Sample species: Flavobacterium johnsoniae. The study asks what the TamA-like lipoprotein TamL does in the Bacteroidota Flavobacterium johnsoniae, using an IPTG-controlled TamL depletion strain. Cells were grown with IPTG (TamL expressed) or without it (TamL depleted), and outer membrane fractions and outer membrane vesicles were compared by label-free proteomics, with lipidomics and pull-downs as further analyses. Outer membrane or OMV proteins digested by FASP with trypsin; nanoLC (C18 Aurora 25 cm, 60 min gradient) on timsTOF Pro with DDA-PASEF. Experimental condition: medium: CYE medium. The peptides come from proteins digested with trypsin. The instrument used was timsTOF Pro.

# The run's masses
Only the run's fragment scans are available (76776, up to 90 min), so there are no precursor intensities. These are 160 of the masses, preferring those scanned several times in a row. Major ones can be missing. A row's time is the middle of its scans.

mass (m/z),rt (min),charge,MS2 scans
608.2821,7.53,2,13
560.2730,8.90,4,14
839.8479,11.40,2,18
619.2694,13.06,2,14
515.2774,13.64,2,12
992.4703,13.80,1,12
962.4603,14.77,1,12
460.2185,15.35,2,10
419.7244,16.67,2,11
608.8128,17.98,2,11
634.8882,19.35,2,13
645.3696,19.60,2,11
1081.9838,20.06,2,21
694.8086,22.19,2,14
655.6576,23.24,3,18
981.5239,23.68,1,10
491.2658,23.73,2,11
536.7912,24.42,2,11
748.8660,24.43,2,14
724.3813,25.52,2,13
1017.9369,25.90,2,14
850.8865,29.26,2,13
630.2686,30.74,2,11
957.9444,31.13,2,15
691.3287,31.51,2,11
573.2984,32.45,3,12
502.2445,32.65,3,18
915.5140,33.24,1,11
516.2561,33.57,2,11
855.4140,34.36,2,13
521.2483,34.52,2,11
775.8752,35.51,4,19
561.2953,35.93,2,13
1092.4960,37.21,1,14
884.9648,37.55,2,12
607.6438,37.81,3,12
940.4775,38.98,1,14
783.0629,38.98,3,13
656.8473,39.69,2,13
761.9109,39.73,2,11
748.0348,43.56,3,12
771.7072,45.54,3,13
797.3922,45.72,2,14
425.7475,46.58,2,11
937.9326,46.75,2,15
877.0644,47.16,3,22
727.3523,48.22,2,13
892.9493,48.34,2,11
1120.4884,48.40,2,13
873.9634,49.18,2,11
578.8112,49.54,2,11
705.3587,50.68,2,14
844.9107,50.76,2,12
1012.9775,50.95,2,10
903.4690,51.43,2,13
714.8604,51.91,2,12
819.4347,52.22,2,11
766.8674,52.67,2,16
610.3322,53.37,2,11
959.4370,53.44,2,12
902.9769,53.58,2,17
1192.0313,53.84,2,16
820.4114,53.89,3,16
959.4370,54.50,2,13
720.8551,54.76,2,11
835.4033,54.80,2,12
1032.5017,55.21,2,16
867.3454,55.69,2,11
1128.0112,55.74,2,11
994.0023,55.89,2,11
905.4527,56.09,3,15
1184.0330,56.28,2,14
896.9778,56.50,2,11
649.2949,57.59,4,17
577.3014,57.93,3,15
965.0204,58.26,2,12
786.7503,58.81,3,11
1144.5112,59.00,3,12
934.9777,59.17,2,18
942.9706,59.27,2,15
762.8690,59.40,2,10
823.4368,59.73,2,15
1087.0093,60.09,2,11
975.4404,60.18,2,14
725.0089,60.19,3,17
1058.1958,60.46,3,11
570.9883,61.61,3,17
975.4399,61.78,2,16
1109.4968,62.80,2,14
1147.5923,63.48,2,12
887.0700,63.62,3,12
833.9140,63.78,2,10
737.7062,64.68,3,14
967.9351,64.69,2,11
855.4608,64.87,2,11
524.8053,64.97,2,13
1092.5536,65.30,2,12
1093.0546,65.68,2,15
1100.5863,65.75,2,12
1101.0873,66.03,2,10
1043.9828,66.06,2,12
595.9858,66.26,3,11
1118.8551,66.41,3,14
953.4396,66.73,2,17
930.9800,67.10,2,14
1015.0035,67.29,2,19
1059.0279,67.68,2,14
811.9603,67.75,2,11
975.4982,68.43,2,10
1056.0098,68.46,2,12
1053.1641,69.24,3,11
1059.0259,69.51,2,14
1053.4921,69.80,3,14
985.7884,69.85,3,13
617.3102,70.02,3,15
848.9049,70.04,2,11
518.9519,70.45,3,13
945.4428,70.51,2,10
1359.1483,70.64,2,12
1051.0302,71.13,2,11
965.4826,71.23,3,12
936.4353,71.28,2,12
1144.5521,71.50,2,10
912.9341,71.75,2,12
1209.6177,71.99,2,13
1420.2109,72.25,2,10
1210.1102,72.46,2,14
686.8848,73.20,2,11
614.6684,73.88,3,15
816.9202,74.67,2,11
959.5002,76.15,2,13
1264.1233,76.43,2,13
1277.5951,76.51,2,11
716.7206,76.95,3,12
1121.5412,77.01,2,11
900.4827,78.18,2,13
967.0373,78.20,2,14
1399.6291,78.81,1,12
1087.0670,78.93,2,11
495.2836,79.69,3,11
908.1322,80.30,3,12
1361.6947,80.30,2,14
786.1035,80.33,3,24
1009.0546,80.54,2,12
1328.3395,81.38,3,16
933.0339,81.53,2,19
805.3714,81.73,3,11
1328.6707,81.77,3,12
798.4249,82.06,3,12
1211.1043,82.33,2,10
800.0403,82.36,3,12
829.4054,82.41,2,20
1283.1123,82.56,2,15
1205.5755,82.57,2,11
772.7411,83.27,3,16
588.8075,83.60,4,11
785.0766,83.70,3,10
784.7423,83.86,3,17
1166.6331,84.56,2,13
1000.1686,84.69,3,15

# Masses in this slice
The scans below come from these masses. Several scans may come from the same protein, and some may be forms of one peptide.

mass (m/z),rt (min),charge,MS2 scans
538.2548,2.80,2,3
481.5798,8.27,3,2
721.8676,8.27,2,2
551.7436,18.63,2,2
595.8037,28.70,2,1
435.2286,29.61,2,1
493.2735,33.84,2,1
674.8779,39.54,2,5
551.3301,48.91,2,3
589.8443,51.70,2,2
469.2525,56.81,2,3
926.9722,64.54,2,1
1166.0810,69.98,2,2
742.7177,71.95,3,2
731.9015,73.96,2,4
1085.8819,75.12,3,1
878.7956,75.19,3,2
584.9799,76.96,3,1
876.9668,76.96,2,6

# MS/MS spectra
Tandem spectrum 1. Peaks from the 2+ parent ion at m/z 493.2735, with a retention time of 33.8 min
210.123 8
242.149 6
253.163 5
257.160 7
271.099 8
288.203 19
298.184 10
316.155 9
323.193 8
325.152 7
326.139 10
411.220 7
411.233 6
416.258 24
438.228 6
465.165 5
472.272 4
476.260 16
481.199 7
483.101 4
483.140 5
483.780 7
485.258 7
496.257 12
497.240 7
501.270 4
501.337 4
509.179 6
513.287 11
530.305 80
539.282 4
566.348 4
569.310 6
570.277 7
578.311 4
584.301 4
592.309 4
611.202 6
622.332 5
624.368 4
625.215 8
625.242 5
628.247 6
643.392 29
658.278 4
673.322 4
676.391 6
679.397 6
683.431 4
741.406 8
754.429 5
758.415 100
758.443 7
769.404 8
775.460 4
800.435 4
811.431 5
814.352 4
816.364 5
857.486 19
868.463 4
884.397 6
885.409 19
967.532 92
Sequences that fit: {"QVDINQLR": 0.99}
Source protein: SusC-like TonB-dependent receptor (Fjoh_4500, A5FBC3)
Peak annotations:
210.123	b2-H2O
242.149	int(QL)
288.203	y2
325.152	b3-H2O
416.258	y3
530.305	y4
643.392	y5
758.415	y6
811.431	b7
857.486	y7

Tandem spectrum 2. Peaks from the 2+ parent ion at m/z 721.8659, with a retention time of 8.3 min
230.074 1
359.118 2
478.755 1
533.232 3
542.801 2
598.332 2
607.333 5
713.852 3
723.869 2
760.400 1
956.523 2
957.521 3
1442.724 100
Sequences that fit: {"NDEKPVKVDENR": 0.90}
Source protein: Biopolymer transporter ExbD (Fjoh_0491, A5FMP2)
Peak annotations:
230.074	b2
359.118	b3
478.755	y8 2+
533.232	y4
542.801	y9 2+
598.332	y10-H2O 2+
607.333	y10 2+
760.400	y6
956.523	y8
1442.724	p

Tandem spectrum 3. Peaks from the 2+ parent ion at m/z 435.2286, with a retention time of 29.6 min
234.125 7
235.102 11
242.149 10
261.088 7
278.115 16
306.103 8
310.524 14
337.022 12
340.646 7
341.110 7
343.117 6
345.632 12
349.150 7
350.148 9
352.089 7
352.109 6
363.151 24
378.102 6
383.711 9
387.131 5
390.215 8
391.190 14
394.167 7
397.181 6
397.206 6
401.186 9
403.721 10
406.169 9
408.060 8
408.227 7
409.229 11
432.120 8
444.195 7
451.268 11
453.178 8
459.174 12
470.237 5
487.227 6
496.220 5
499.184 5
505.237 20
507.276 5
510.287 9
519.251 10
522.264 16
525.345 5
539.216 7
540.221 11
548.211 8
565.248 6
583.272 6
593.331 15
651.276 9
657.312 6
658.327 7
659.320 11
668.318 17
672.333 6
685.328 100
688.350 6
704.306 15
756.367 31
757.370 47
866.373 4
Sequences that fit: {"LAYNFNK": 0.95}
Source protein: SusC-like TonB-dependent receptor (Fjoh_4500, A5FBC3)
Peak annotations:
349.150	int(AYN)
390.215	y3-H2O
391.190	y3-NH3
408.227	y3
496.220	int(AYNF)
505.237	y4-NH3
522.264	y4
685.328	y5
756.367	y6

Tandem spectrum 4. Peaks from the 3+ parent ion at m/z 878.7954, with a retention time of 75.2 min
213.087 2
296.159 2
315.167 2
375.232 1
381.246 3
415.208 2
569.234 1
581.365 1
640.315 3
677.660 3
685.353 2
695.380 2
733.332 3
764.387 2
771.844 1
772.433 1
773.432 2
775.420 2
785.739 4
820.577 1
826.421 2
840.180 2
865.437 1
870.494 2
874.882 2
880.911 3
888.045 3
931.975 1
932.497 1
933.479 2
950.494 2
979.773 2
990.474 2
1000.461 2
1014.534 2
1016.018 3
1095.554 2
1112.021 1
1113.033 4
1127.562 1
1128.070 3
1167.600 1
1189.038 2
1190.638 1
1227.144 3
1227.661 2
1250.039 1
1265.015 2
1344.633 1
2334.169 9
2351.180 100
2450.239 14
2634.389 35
Sequences that fit: {"LAVPDLYTLTNSRDPLTSSNTLSR": 0.90}
Source protein: SusC-like TonB-dependent receptor (Fjoh_4500, A5FBC3)
Peak annotations:
213.087	int(PD)
375.232	y3
381.246	b4
764.387	y7
772.433	b7
865.437	y8
931.975	y17 2+
1127.562	y20 2+
1128.070	y20 2+ 13C
1167.600	y21-NH3 2+
2334.169	y21-NH3
2351.180	y21
2450.239	y22

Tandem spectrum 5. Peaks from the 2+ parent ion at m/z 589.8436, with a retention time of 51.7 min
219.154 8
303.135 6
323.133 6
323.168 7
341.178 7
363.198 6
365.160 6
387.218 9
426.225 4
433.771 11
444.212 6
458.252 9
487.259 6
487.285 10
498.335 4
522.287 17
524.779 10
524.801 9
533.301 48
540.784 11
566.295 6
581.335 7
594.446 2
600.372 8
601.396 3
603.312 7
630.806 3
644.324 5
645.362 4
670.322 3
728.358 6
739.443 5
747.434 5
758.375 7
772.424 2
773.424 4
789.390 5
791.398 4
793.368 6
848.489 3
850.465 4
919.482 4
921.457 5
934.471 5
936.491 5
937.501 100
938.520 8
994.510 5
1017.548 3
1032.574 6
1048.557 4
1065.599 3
Sequences that fit: {"LKSNTLDFLK": 0.99}
Source protein: SusC-like TonB-dependent receptor (Fjoh_4500, A5FBC3)
Peak annotations:
444.212	int(NTLD)
522.287	y4
524.779	y9-NH3 2+
533.301	y9 2+
581.335	p-NH3 2+
772.424	b7
850.465	y7
919.482	b8
937.501	y8
1032.574	b9
1048.557	y9-NH3
1065.599	y9

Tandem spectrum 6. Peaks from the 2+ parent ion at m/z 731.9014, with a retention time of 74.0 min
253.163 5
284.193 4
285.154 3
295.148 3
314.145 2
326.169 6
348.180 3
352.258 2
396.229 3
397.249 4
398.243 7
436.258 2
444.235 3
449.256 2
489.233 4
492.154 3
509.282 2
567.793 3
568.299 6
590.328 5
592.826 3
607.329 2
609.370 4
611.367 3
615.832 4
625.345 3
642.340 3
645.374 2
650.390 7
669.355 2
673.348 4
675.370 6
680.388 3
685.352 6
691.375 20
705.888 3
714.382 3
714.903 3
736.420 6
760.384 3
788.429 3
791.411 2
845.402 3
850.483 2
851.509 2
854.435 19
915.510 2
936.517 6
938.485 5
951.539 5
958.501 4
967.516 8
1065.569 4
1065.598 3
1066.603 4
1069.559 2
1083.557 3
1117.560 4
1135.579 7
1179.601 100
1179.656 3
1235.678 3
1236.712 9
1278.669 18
Sequences that fit: {"LAVPDLYTLTNSR": 0.99}
Source protein: SusC-like TonB-dependent receptor (Fjoh_4500, A5FBC3)
Peak annotations:
284.193	b3
326.169	int(PDL)
489.233	int(PDLY)
590.328	y5
609.370	b6
675.370	y12 2+
691.375	y6
854.435	y7
967.516	y8
1179.601	y10
1278.669	y11
Probable second peptide in the scan: NLGLNTTVNYILK (2+, m/z 731.92): b3 285.154, b4 398.243, y5 650.390, b7 714.382, y9 1065.598

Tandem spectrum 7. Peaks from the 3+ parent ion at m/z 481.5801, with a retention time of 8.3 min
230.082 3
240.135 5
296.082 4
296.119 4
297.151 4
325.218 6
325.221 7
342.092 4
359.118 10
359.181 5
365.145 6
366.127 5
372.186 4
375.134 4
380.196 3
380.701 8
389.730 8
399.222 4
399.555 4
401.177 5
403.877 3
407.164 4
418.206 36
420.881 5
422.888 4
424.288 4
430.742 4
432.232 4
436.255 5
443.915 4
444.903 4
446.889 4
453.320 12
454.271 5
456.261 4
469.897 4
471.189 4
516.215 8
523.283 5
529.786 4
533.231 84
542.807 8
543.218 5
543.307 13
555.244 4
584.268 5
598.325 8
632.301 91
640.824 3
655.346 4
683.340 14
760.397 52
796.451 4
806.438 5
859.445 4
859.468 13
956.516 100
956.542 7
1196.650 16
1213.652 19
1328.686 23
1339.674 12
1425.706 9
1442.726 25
The same neutral mass as scan 2, in a different charge state and at about the same time. Shared peaks include scan 2's b2, b3, y4, y6, y8 and y9 2+.
Sequences that fit: {"NDEKPVKVDENR": 0.99}
Source protein: Biopolymer transporter ExbD (Fjoh_0491, A5FMP2)
Peak annotations:
230.082	b2
342.092	b3-NH3
359.118	b3
372.186	y6-NH3 2+
380.701	y6 2+
401.177	y3-NH3
418.206	y3
453.320	int(KPVK)
533.231	y4
542.807	y9 2+
584.268	b5
598.325	y10-H2O 2+
632.301	y5
655.346	a6
683.340	b6
760.397	y6
859.468	y7
956.516	y8
1213.652	y10
1328.686	y11
1442.726	p

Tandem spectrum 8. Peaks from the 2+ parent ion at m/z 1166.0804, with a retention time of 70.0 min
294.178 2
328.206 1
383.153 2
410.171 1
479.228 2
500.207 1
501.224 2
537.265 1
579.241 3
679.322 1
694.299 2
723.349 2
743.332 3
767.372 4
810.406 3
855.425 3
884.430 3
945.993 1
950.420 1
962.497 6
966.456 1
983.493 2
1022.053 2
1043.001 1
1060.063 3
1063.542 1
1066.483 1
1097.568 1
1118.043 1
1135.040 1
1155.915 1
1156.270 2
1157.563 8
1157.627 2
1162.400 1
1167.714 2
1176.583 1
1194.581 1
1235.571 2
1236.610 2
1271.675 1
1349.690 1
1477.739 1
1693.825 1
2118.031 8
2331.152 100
Sequences that fit: {"VNNN[+0.9840]GIEIQLDGTPVQTENFK": 0.80, "VNN[+0.9840]NGIEIQLDGTPVQTENFK": 0.15}
These differ only in where the modification sits.
Source protein: SusC-like TonB-dependent receptor (Fjoh_4500, A5FBC3)
Peak annotations under the best match:
294.178	y2
500.207	b5
537.265	y4
855.425	b8
962.497	y8
966.456	b9-NH3
983.493	b9
1063.542	y9
1157.563	p-NH3 2+
1194.581	b11-NH3
1235.571	y11
1693.825	b16
2118.031	y19
2331.152	p

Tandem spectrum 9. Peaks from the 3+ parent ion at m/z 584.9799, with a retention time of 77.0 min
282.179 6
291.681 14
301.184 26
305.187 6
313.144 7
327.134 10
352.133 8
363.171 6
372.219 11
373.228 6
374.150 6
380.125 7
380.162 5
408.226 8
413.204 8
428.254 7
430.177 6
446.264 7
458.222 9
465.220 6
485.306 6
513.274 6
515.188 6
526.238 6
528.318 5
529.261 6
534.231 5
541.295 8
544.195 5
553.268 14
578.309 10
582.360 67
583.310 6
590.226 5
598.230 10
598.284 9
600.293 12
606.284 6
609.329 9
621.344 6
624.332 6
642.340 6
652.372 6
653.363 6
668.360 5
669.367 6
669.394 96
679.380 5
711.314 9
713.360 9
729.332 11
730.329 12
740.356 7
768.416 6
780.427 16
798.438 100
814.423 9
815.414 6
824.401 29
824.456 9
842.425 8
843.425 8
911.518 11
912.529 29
Sequences that fit: {"LTYYMGLLESPIAGPK": 0.99}
Source protein: Biopolymer transporter ExbD (Fjoh_0491, A5FMP2)
Peak annotations:
282.179	int(PIA)
291.681	y6 2+
301.184	y3
327.134	int(YY)
352.133	int(YMG)
372.219	y4
485.306	y5
582.360	y6
652.372	y7-NH3
669.394	y7
711.314	b6-H2O
729.332	b6
780.427	y8-H2O
798.438	y8
824.401	b7-H2O
842.425	b7
843.425	b7 13C
911.518	y9

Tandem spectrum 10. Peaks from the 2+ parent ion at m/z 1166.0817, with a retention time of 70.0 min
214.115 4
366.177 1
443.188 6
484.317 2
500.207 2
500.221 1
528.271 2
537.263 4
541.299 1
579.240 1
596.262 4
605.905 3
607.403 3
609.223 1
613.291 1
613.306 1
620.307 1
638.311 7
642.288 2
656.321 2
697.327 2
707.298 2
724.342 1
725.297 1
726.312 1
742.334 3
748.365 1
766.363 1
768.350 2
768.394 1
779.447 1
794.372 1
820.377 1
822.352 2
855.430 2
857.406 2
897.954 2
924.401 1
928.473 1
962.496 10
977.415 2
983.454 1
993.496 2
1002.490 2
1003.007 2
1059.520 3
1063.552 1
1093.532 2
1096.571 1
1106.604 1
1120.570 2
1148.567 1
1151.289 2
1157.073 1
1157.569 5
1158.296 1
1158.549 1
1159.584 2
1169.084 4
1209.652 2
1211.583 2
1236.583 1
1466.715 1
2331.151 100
Sequences that fit: {"VNNN[+0.9840]GIEIQLDGTPVQTENFK": 0.90, "VNN[+0.9840]NGIEIQLDGTPVQTENFK": 0.05}
These differ only in where the modification sits.
Source protein: SusC-like TonB-dependent receptor (Fjoh_4500, A5FBC3)
Peak annotations under the best match:
214.115	b2
443.188	b4
500.207	b5
537.263	y4
596.262	b6-NH3
613.291	b6
620.307	y5-H2O
638.311	y5
725.297	b7-NH3
742.334	b7
748.365	y6-H2O
766.363	y6
855.430	b8
962.496	y8
993.496	y18-H2O 2+
1002.490	y18 2+
1059.520	y19 2+
1063.552	y9
1096.571	b10
1120.570	y10
1157.073	p-H2O 2+
1157.569	p-NH3 2+
1211.583	b11
1466.715	b14
2331.151	p

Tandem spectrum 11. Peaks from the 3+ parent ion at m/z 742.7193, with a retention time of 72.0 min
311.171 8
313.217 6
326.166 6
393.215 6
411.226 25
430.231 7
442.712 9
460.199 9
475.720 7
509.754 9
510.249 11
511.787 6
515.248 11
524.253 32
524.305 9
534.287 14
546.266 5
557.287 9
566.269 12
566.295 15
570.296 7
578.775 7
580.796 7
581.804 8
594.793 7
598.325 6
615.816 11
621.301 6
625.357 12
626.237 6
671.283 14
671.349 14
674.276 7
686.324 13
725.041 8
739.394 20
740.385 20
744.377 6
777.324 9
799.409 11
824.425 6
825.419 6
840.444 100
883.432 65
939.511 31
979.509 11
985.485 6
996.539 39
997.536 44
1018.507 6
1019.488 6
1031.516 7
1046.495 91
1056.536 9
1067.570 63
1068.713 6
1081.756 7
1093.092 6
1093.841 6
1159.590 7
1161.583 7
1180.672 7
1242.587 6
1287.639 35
Sequences that fit: {"VLGHYTPDYLAGVTNTLTYK": 0.99}
Source protein: SusC-like TonB-dependent receptor (Fjoh_4500, A5FBC3)
Peak annotations:
393.215	y3-H2O
411.226	y3
430.231	int(TNTL)
524.305	y4
534.287	y10 2+
570.296	b5
615.816	b11 2+
625.357	y5
671.349	b6
739.394	y6
744.377	b14 2+
840.444	y7
883.432	b8
939.511	y8
979.509	y9-NH3
996.539	y9
997.536	y9 13C
1031.516	b19-H2O 2+
1046.495	b9
1067.570	y10
1159.590	b10
1180.672	y11
1287.639	b12

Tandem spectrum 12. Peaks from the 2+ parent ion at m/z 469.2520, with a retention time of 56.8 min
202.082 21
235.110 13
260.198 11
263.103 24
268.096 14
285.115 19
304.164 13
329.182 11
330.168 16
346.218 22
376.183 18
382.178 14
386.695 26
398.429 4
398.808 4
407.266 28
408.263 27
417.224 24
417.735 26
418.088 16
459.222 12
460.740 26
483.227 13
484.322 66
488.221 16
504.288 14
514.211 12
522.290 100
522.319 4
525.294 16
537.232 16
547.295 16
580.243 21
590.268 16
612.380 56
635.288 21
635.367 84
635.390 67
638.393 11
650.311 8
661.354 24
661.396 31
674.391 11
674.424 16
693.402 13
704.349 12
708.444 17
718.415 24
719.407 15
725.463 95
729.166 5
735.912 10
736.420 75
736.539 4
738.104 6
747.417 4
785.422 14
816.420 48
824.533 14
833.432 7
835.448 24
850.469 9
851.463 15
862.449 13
Sequences that fit: {"SNTLDFLK": 0.99}
Source protein: SusC-like TonB-dependent receptor (Fjoh_4500, A5FBC3)
Peak annotations:
202.082	b2
260.198	y2
285.115	b3-H2O
329.182	int(NTL)
330.168	int(TLD)
407.266	y3
417.224	y7-NH3 2+
460.740	p-NH3 2+
504.288	y4-H2O
514.211	b5-NH3
522.290	y4
635.367	y5
718.415	y6-H2O
719.407	y6-NH3
736.420	y6
833.432	y7-NH3
850.469	y7

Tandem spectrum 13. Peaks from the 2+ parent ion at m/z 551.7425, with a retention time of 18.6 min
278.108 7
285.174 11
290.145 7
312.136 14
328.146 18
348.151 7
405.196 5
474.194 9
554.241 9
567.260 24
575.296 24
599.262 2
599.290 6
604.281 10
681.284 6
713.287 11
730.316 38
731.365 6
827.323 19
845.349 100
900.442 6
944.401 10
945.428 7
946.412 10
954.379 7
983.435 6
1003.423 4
Sequences that fit: {"TGVDYYNDR": 0.99}
Source protein: SusC-like TonB-dependent receptor (Fjoh_4500, A5FBC3)
Peak annotations:
290.145	y2
567.260	y4
681.284	b6-H2O
713.287	y5-NH3
730.316	y5
827.323	y6-H2O
845.349	y6
944.401	y7
983.435	y8-H2O

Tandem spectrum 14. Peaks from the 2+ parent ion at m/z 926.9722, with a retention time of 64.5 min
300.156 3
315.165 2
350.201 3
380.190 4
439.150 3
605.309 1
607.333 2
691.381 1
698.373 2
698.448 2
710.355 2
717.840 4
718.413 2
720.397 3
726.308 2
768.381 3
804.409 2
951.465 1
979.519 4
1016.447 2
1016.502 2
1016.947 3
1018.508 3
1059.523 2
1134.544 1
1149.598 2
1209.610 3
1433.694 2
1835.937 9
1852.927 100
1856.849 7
Sequences that fit: {"DIADTKETNFLNSLSGK": 0.90}
Source protein: SusC-like TonB-dependent receptor (Fjoh_4500, A5FBC3)
Peak annotations:
300.156	b3
605.309	y11 2+
718.413	y7
768.381	y14-H2O 2+
804.409	y15-NH3 2+
979.519	y9
1209.610	y11
1852.927	p

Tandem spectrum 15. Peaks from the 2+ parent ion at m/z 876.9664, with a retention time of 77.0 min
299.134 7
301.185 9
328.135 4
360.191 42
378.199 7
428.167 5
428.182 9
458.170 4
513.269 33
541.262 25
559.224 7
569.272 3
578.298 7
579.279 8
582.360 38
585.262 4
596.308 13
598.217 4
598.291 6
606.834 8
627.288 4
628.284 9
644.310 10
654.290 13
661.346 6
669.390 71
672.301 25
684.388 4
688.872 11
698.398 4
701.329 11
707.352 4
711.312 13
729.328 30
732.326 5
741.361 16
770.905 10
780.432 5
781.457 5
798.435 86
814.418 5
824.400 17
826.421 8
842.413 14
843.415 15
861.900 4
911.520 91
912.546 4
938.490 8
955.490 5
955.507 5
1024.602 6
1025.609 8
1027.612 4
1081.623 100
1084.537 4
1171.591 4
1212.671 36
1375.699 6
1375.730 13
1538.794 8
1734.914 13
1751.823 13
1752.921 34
Same neutral mass as scan 9, at another charge and at about the same time. The peaks in common include scan 9's b6, b7, y3, y6, y7, y8 and y9.
Sequences that fit: {"LTYYMGLLESPIAGPK": 0.99}
Source protein: Biopolymer transporter ExbD (Fjoh_0491, A5FMP2)
Peak annotations:
301.185	y3
360.191	b3-H2O
378.199	b3
428.182	int(TYY)
458.170	int(YYM)
513.269	a4
541.262	b4
559.224	int(TYYM)
582.360	y6
606.834	y12 2+
644.310	a5
654.290	b5-H2O
669.390	y7
672.301	b5
701.329	a6
711.312	b6-H2O
729.328	b6
780.432	y8-H2O
798.435	y8
814.418	a7
824.400	b7-H2O
842.413	b7
843.415	b7 13C
911.520	y9
955.490	b8
1024.602	y10
1081.623	y11
1084.537	b9
1212.671	y12
1375.730	y13
1538.794	y14
1752.921	p

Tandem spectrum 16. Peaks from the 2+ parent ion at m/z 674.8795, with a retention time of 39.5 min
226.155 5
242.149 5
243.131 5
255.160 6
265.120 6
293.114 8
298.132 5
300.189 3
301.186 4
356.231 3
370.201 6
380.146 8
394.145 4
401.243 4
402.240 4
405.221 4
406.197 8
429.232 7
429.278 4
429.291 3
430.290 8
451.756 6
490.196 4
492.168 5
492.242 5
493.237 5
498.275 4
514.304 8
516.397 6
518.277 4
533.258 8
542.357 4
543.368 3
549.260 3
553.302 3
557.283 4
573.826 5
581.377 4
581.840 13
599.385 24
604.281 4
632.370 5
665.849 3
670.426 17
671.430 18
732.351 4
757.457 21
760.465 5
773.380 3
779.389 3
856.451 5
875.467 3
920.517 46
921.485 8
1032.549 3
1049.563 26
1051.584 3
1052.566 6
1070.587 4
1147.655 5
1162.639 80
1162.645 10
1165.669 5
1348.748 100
Sequences that fit: {"SVLEYSAGLGKPK": 0.99}
Source protein: Biopolymer transporter ExbD (Fjoh_0491, A5FMP2)
Peak annotations:
226.155	y2-H2O
242.149	int(AGL)
300.189	b3
356.231	int(GLGK)
380.146	int(EYS)
406.197	int(LEY)
429.232	b4
429.278	y4
451.756	y9-H2O 2+
542.357	y5
553.302	b11 2+
599.385	y6
670.426	y7
732.351	b7-H2O
757.457	y8
920.517	y9
1032.549	y10-NH3
1049.563	y10
1162.645	y11
1348.748	p

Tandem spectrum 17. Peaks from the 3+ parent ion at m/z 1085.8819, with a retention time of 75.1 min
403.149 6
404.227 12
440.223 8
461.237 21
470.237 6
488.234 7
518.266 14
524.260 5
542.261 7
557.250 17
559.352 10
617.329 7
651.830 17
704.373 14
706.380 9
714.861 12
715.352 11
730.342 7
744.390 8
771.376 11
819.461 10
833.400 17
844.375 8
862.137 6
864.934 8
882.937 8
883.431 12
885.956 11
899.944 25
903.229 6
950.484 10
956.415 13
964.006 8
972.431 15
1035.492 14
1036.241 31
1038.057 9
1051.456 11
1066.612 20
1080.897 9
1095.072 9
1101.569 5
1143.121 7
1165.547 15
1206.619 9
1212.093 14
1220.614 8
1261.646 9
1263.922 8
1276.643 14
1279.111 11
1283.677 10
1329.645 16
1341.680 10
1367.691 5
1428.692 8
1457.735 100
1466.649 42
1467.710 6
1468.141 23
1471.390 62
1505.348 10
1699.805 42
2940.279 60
Sequences that fit: {"GETSIAGNNQPLFVVDGVPVDNSQLGSVGGATR": 0.90}
Source protein: SusC-like TonB-dependent receptor (Fjoh_4500, A5FBC3)
Peak annotations:
404.227	y4
461.237	int(FVVD)
488.234	b5
704.373	y8
730.342	b8
844.375	b9
864.934	y18 2+
964.006	y20 2+
972.431	b10
1165.547	b12-NH3
1206.619	y24 2+
1329.645	b13
1428.692	b14
1457.735	y15
1699.805	b17

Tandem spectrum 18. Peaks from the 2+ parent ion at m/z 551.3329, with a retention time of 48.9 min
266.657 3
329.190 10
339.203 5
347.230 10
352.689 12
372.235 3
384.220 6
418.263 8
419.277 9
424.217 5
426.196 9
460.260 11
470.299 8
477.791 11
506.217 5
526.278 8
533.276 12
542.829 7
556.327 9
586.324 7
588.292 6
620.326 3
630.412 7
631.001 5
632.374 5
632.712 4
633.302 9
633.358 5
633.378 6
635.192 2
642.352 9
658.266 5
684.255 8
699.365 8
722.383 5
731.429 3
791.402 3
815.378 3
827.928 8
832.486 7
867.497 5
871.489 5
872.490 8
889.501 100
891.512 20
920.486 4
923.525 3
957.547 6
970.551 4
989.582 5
Sequences that fit: {"LVGTVVDAVTK": 0.99}
Source protein: SusC-like TonB-dependent receptor (Fjoh_4500, A5FBC3)
Peak annotations:
347.230	y3
418.263	y4
470.299	b5
632.374	y6
731.429	y7
832.486	y8
871.489	y9-H2O
889.501	y9
970.551	y10-H2O

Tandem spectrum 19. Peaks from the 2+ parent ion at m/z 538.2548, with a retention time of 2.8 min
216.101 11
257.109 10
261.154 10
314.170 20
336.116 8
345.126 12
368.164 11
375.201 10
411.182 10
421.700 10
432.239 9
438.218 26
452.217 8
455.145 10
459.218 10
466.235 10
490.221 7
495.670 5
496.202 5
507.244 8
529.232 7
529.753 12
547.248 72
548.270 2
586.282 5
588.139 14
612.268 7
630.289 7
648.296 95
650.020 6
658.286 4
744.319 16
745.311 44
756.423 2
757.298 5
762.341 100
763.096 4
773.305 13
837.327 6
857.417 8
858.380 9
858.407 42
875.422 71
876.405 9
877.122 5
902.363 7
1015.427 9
Sequences that fit: {"AELNTGDGGGGK": 0.99}
Source protein: Biopolymer transporter ExbD (Fjoh_0491, A5FMP2)
Peak annotations:
261.154	y3
314.170	b3
375.201	y5
411.182	b4-NH3
438.218	y10 2+
490.221	y6
529.232	y7-H2O
547.248	y7
586.282	b6
630.289	y8-H2O
648.296	y8
744.319	y9-H2O
745.311	y9-NH3
762.341	y9
857.417	y10-H2O
858.407	y10-NH3
875.422	y10

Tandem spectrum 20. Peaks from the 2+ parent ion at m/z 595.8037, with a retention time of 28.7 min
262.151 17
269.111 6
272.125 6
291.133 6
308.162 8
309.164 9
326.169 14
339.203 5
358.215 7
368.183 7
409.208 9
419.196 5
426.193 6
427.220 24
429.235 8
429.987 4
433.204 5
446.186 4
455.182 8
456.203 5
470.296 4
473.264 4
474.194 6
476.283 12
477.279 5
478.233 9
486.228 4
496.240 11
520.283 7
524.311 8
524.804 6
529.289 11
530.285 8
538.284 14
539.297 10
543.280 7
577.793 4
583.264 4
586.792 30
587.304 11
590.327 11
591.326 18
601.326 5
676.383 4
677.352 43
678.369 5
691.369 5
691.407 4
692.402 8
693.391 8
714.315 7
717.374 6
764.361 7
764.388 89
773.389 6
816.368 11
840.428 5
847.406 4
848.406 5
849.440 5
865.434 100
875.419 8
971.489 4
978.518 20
Sequences that fit: {"DPLTSSNTLSR": 0.99}
Source protein: SusC-like TonB-dependent receptor (Fjoh_4500, A5FBC3)
Peak annotations:
262.151	y2
308.162	b3-H2O
326.169	b3
358.215	y3-NH3
409.208	b4-H2O
427.220	b4
476.283	y4
496.240	b5-H2O
529.289	y10-H2O 2+
538.284	y10 2+
583.264	b6-H2O
586.792	p-H2O 2+
590.327	y5
677.352	y6
764.388	y7
816.368	b8
848.406	y8-NH3
865.434	y8
978.518	y9

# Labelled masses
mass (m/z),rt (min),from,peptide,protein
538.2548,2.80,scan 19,AELNTGDGGGGK,Biopolymer transporter ExbD (A5FMP2)
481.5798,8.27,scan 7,NDEKPVKVDENR,Biopolymer transporter ExbD (A5FMP2)
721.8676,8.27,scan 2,NDEKPVKVDENR,Biopolymer transporter ExbD (A5FMP2)
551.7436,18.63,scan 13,TGVDYYNDR,SusC-like TonB-dependent receptor (A5FBC3)
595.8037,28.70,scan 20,DPLTSSNTLSR,SusC-like TonB-dependent receptor (A5FBC3)
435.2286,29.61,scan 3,LAYNFNK,SusC-like TonB-dependent receptor (A5FBC3)
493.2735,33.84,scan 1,QVDINQLR,SusC-like TonB-dependent receptor (A5FBC3)
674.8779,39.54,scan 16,SVLEYSAGLGKPK,Biopolymer transporter ExbD (A5FMP2)
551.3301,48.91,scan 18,LVGTVVDAVTK,SusC-like TonB-dependent receptor (A5FBC3)
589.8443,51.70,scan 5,LKSNTLDFLK,SusC-like TonB-dependent receptor (A5FBC3)
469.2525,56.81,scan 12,SNTLDFLK,SusC-like TonB-dependent receptor (A5FBC3)
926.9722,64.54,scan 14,DIADTKETNFLNSLSGK,SusC-like TonB-dependent receptor (A5FBC3)
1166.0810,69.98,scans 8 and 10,VNNN[+0.9840]GIEIQLDGTPVQTENFK (site uncertain),SusC-like TonB-dependent receptor (A5FBC3)
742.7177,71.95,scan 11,VLGHYTPDYLAGVTNTLTYK,SusC-like TonB-dependent receptor (A5FBC3)
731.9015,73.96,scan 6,LAVPDLYTLTNSR,SusC-like TonB-dependent receptor (A5FBC3)
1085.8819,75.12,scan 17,GETSIAGNNQPLFVVDGVPVDNSQLGSVGGATR,SusC-like TonB-dependent receptor (A5FBC3)
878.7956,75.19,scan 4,LAVPDLYTLTNSRDPLTSSNTLSR,SusC-like TonB-dependent receptor (A5FBC3)
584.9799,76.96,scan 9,LTYYMGLLESPIAGPK,Biopolymer transporter ExbD (A5FMP2)
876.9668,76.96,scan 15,LTYYMGLLESPIAGPK,Biopolymer transporter ExbD (A5FMP2)

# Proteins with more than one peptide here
- Scans 1, 3, 4, 5, 6, 8, 10, 11, 12, 13, 14, 17, 18 and 20: 13 peptides of SusC-like TonB-dependent receptor (Fjoh_4500, A5FBC3). These scans cover residues 33-43, 138-154, 176-208, 434-441, 492-500, 568-591, 647-656, 757-777, 853-872 and 989-995 of its 1058 residues.
- Scans 2, 7, 9, 15, 16 and 19: 4 peptides of Biopolymer transporter ExbD (Fjoh_0491, A5FMP2). These scans cover residues 2-13, 65-76, 88-103 and 122-134 of its 184 residues.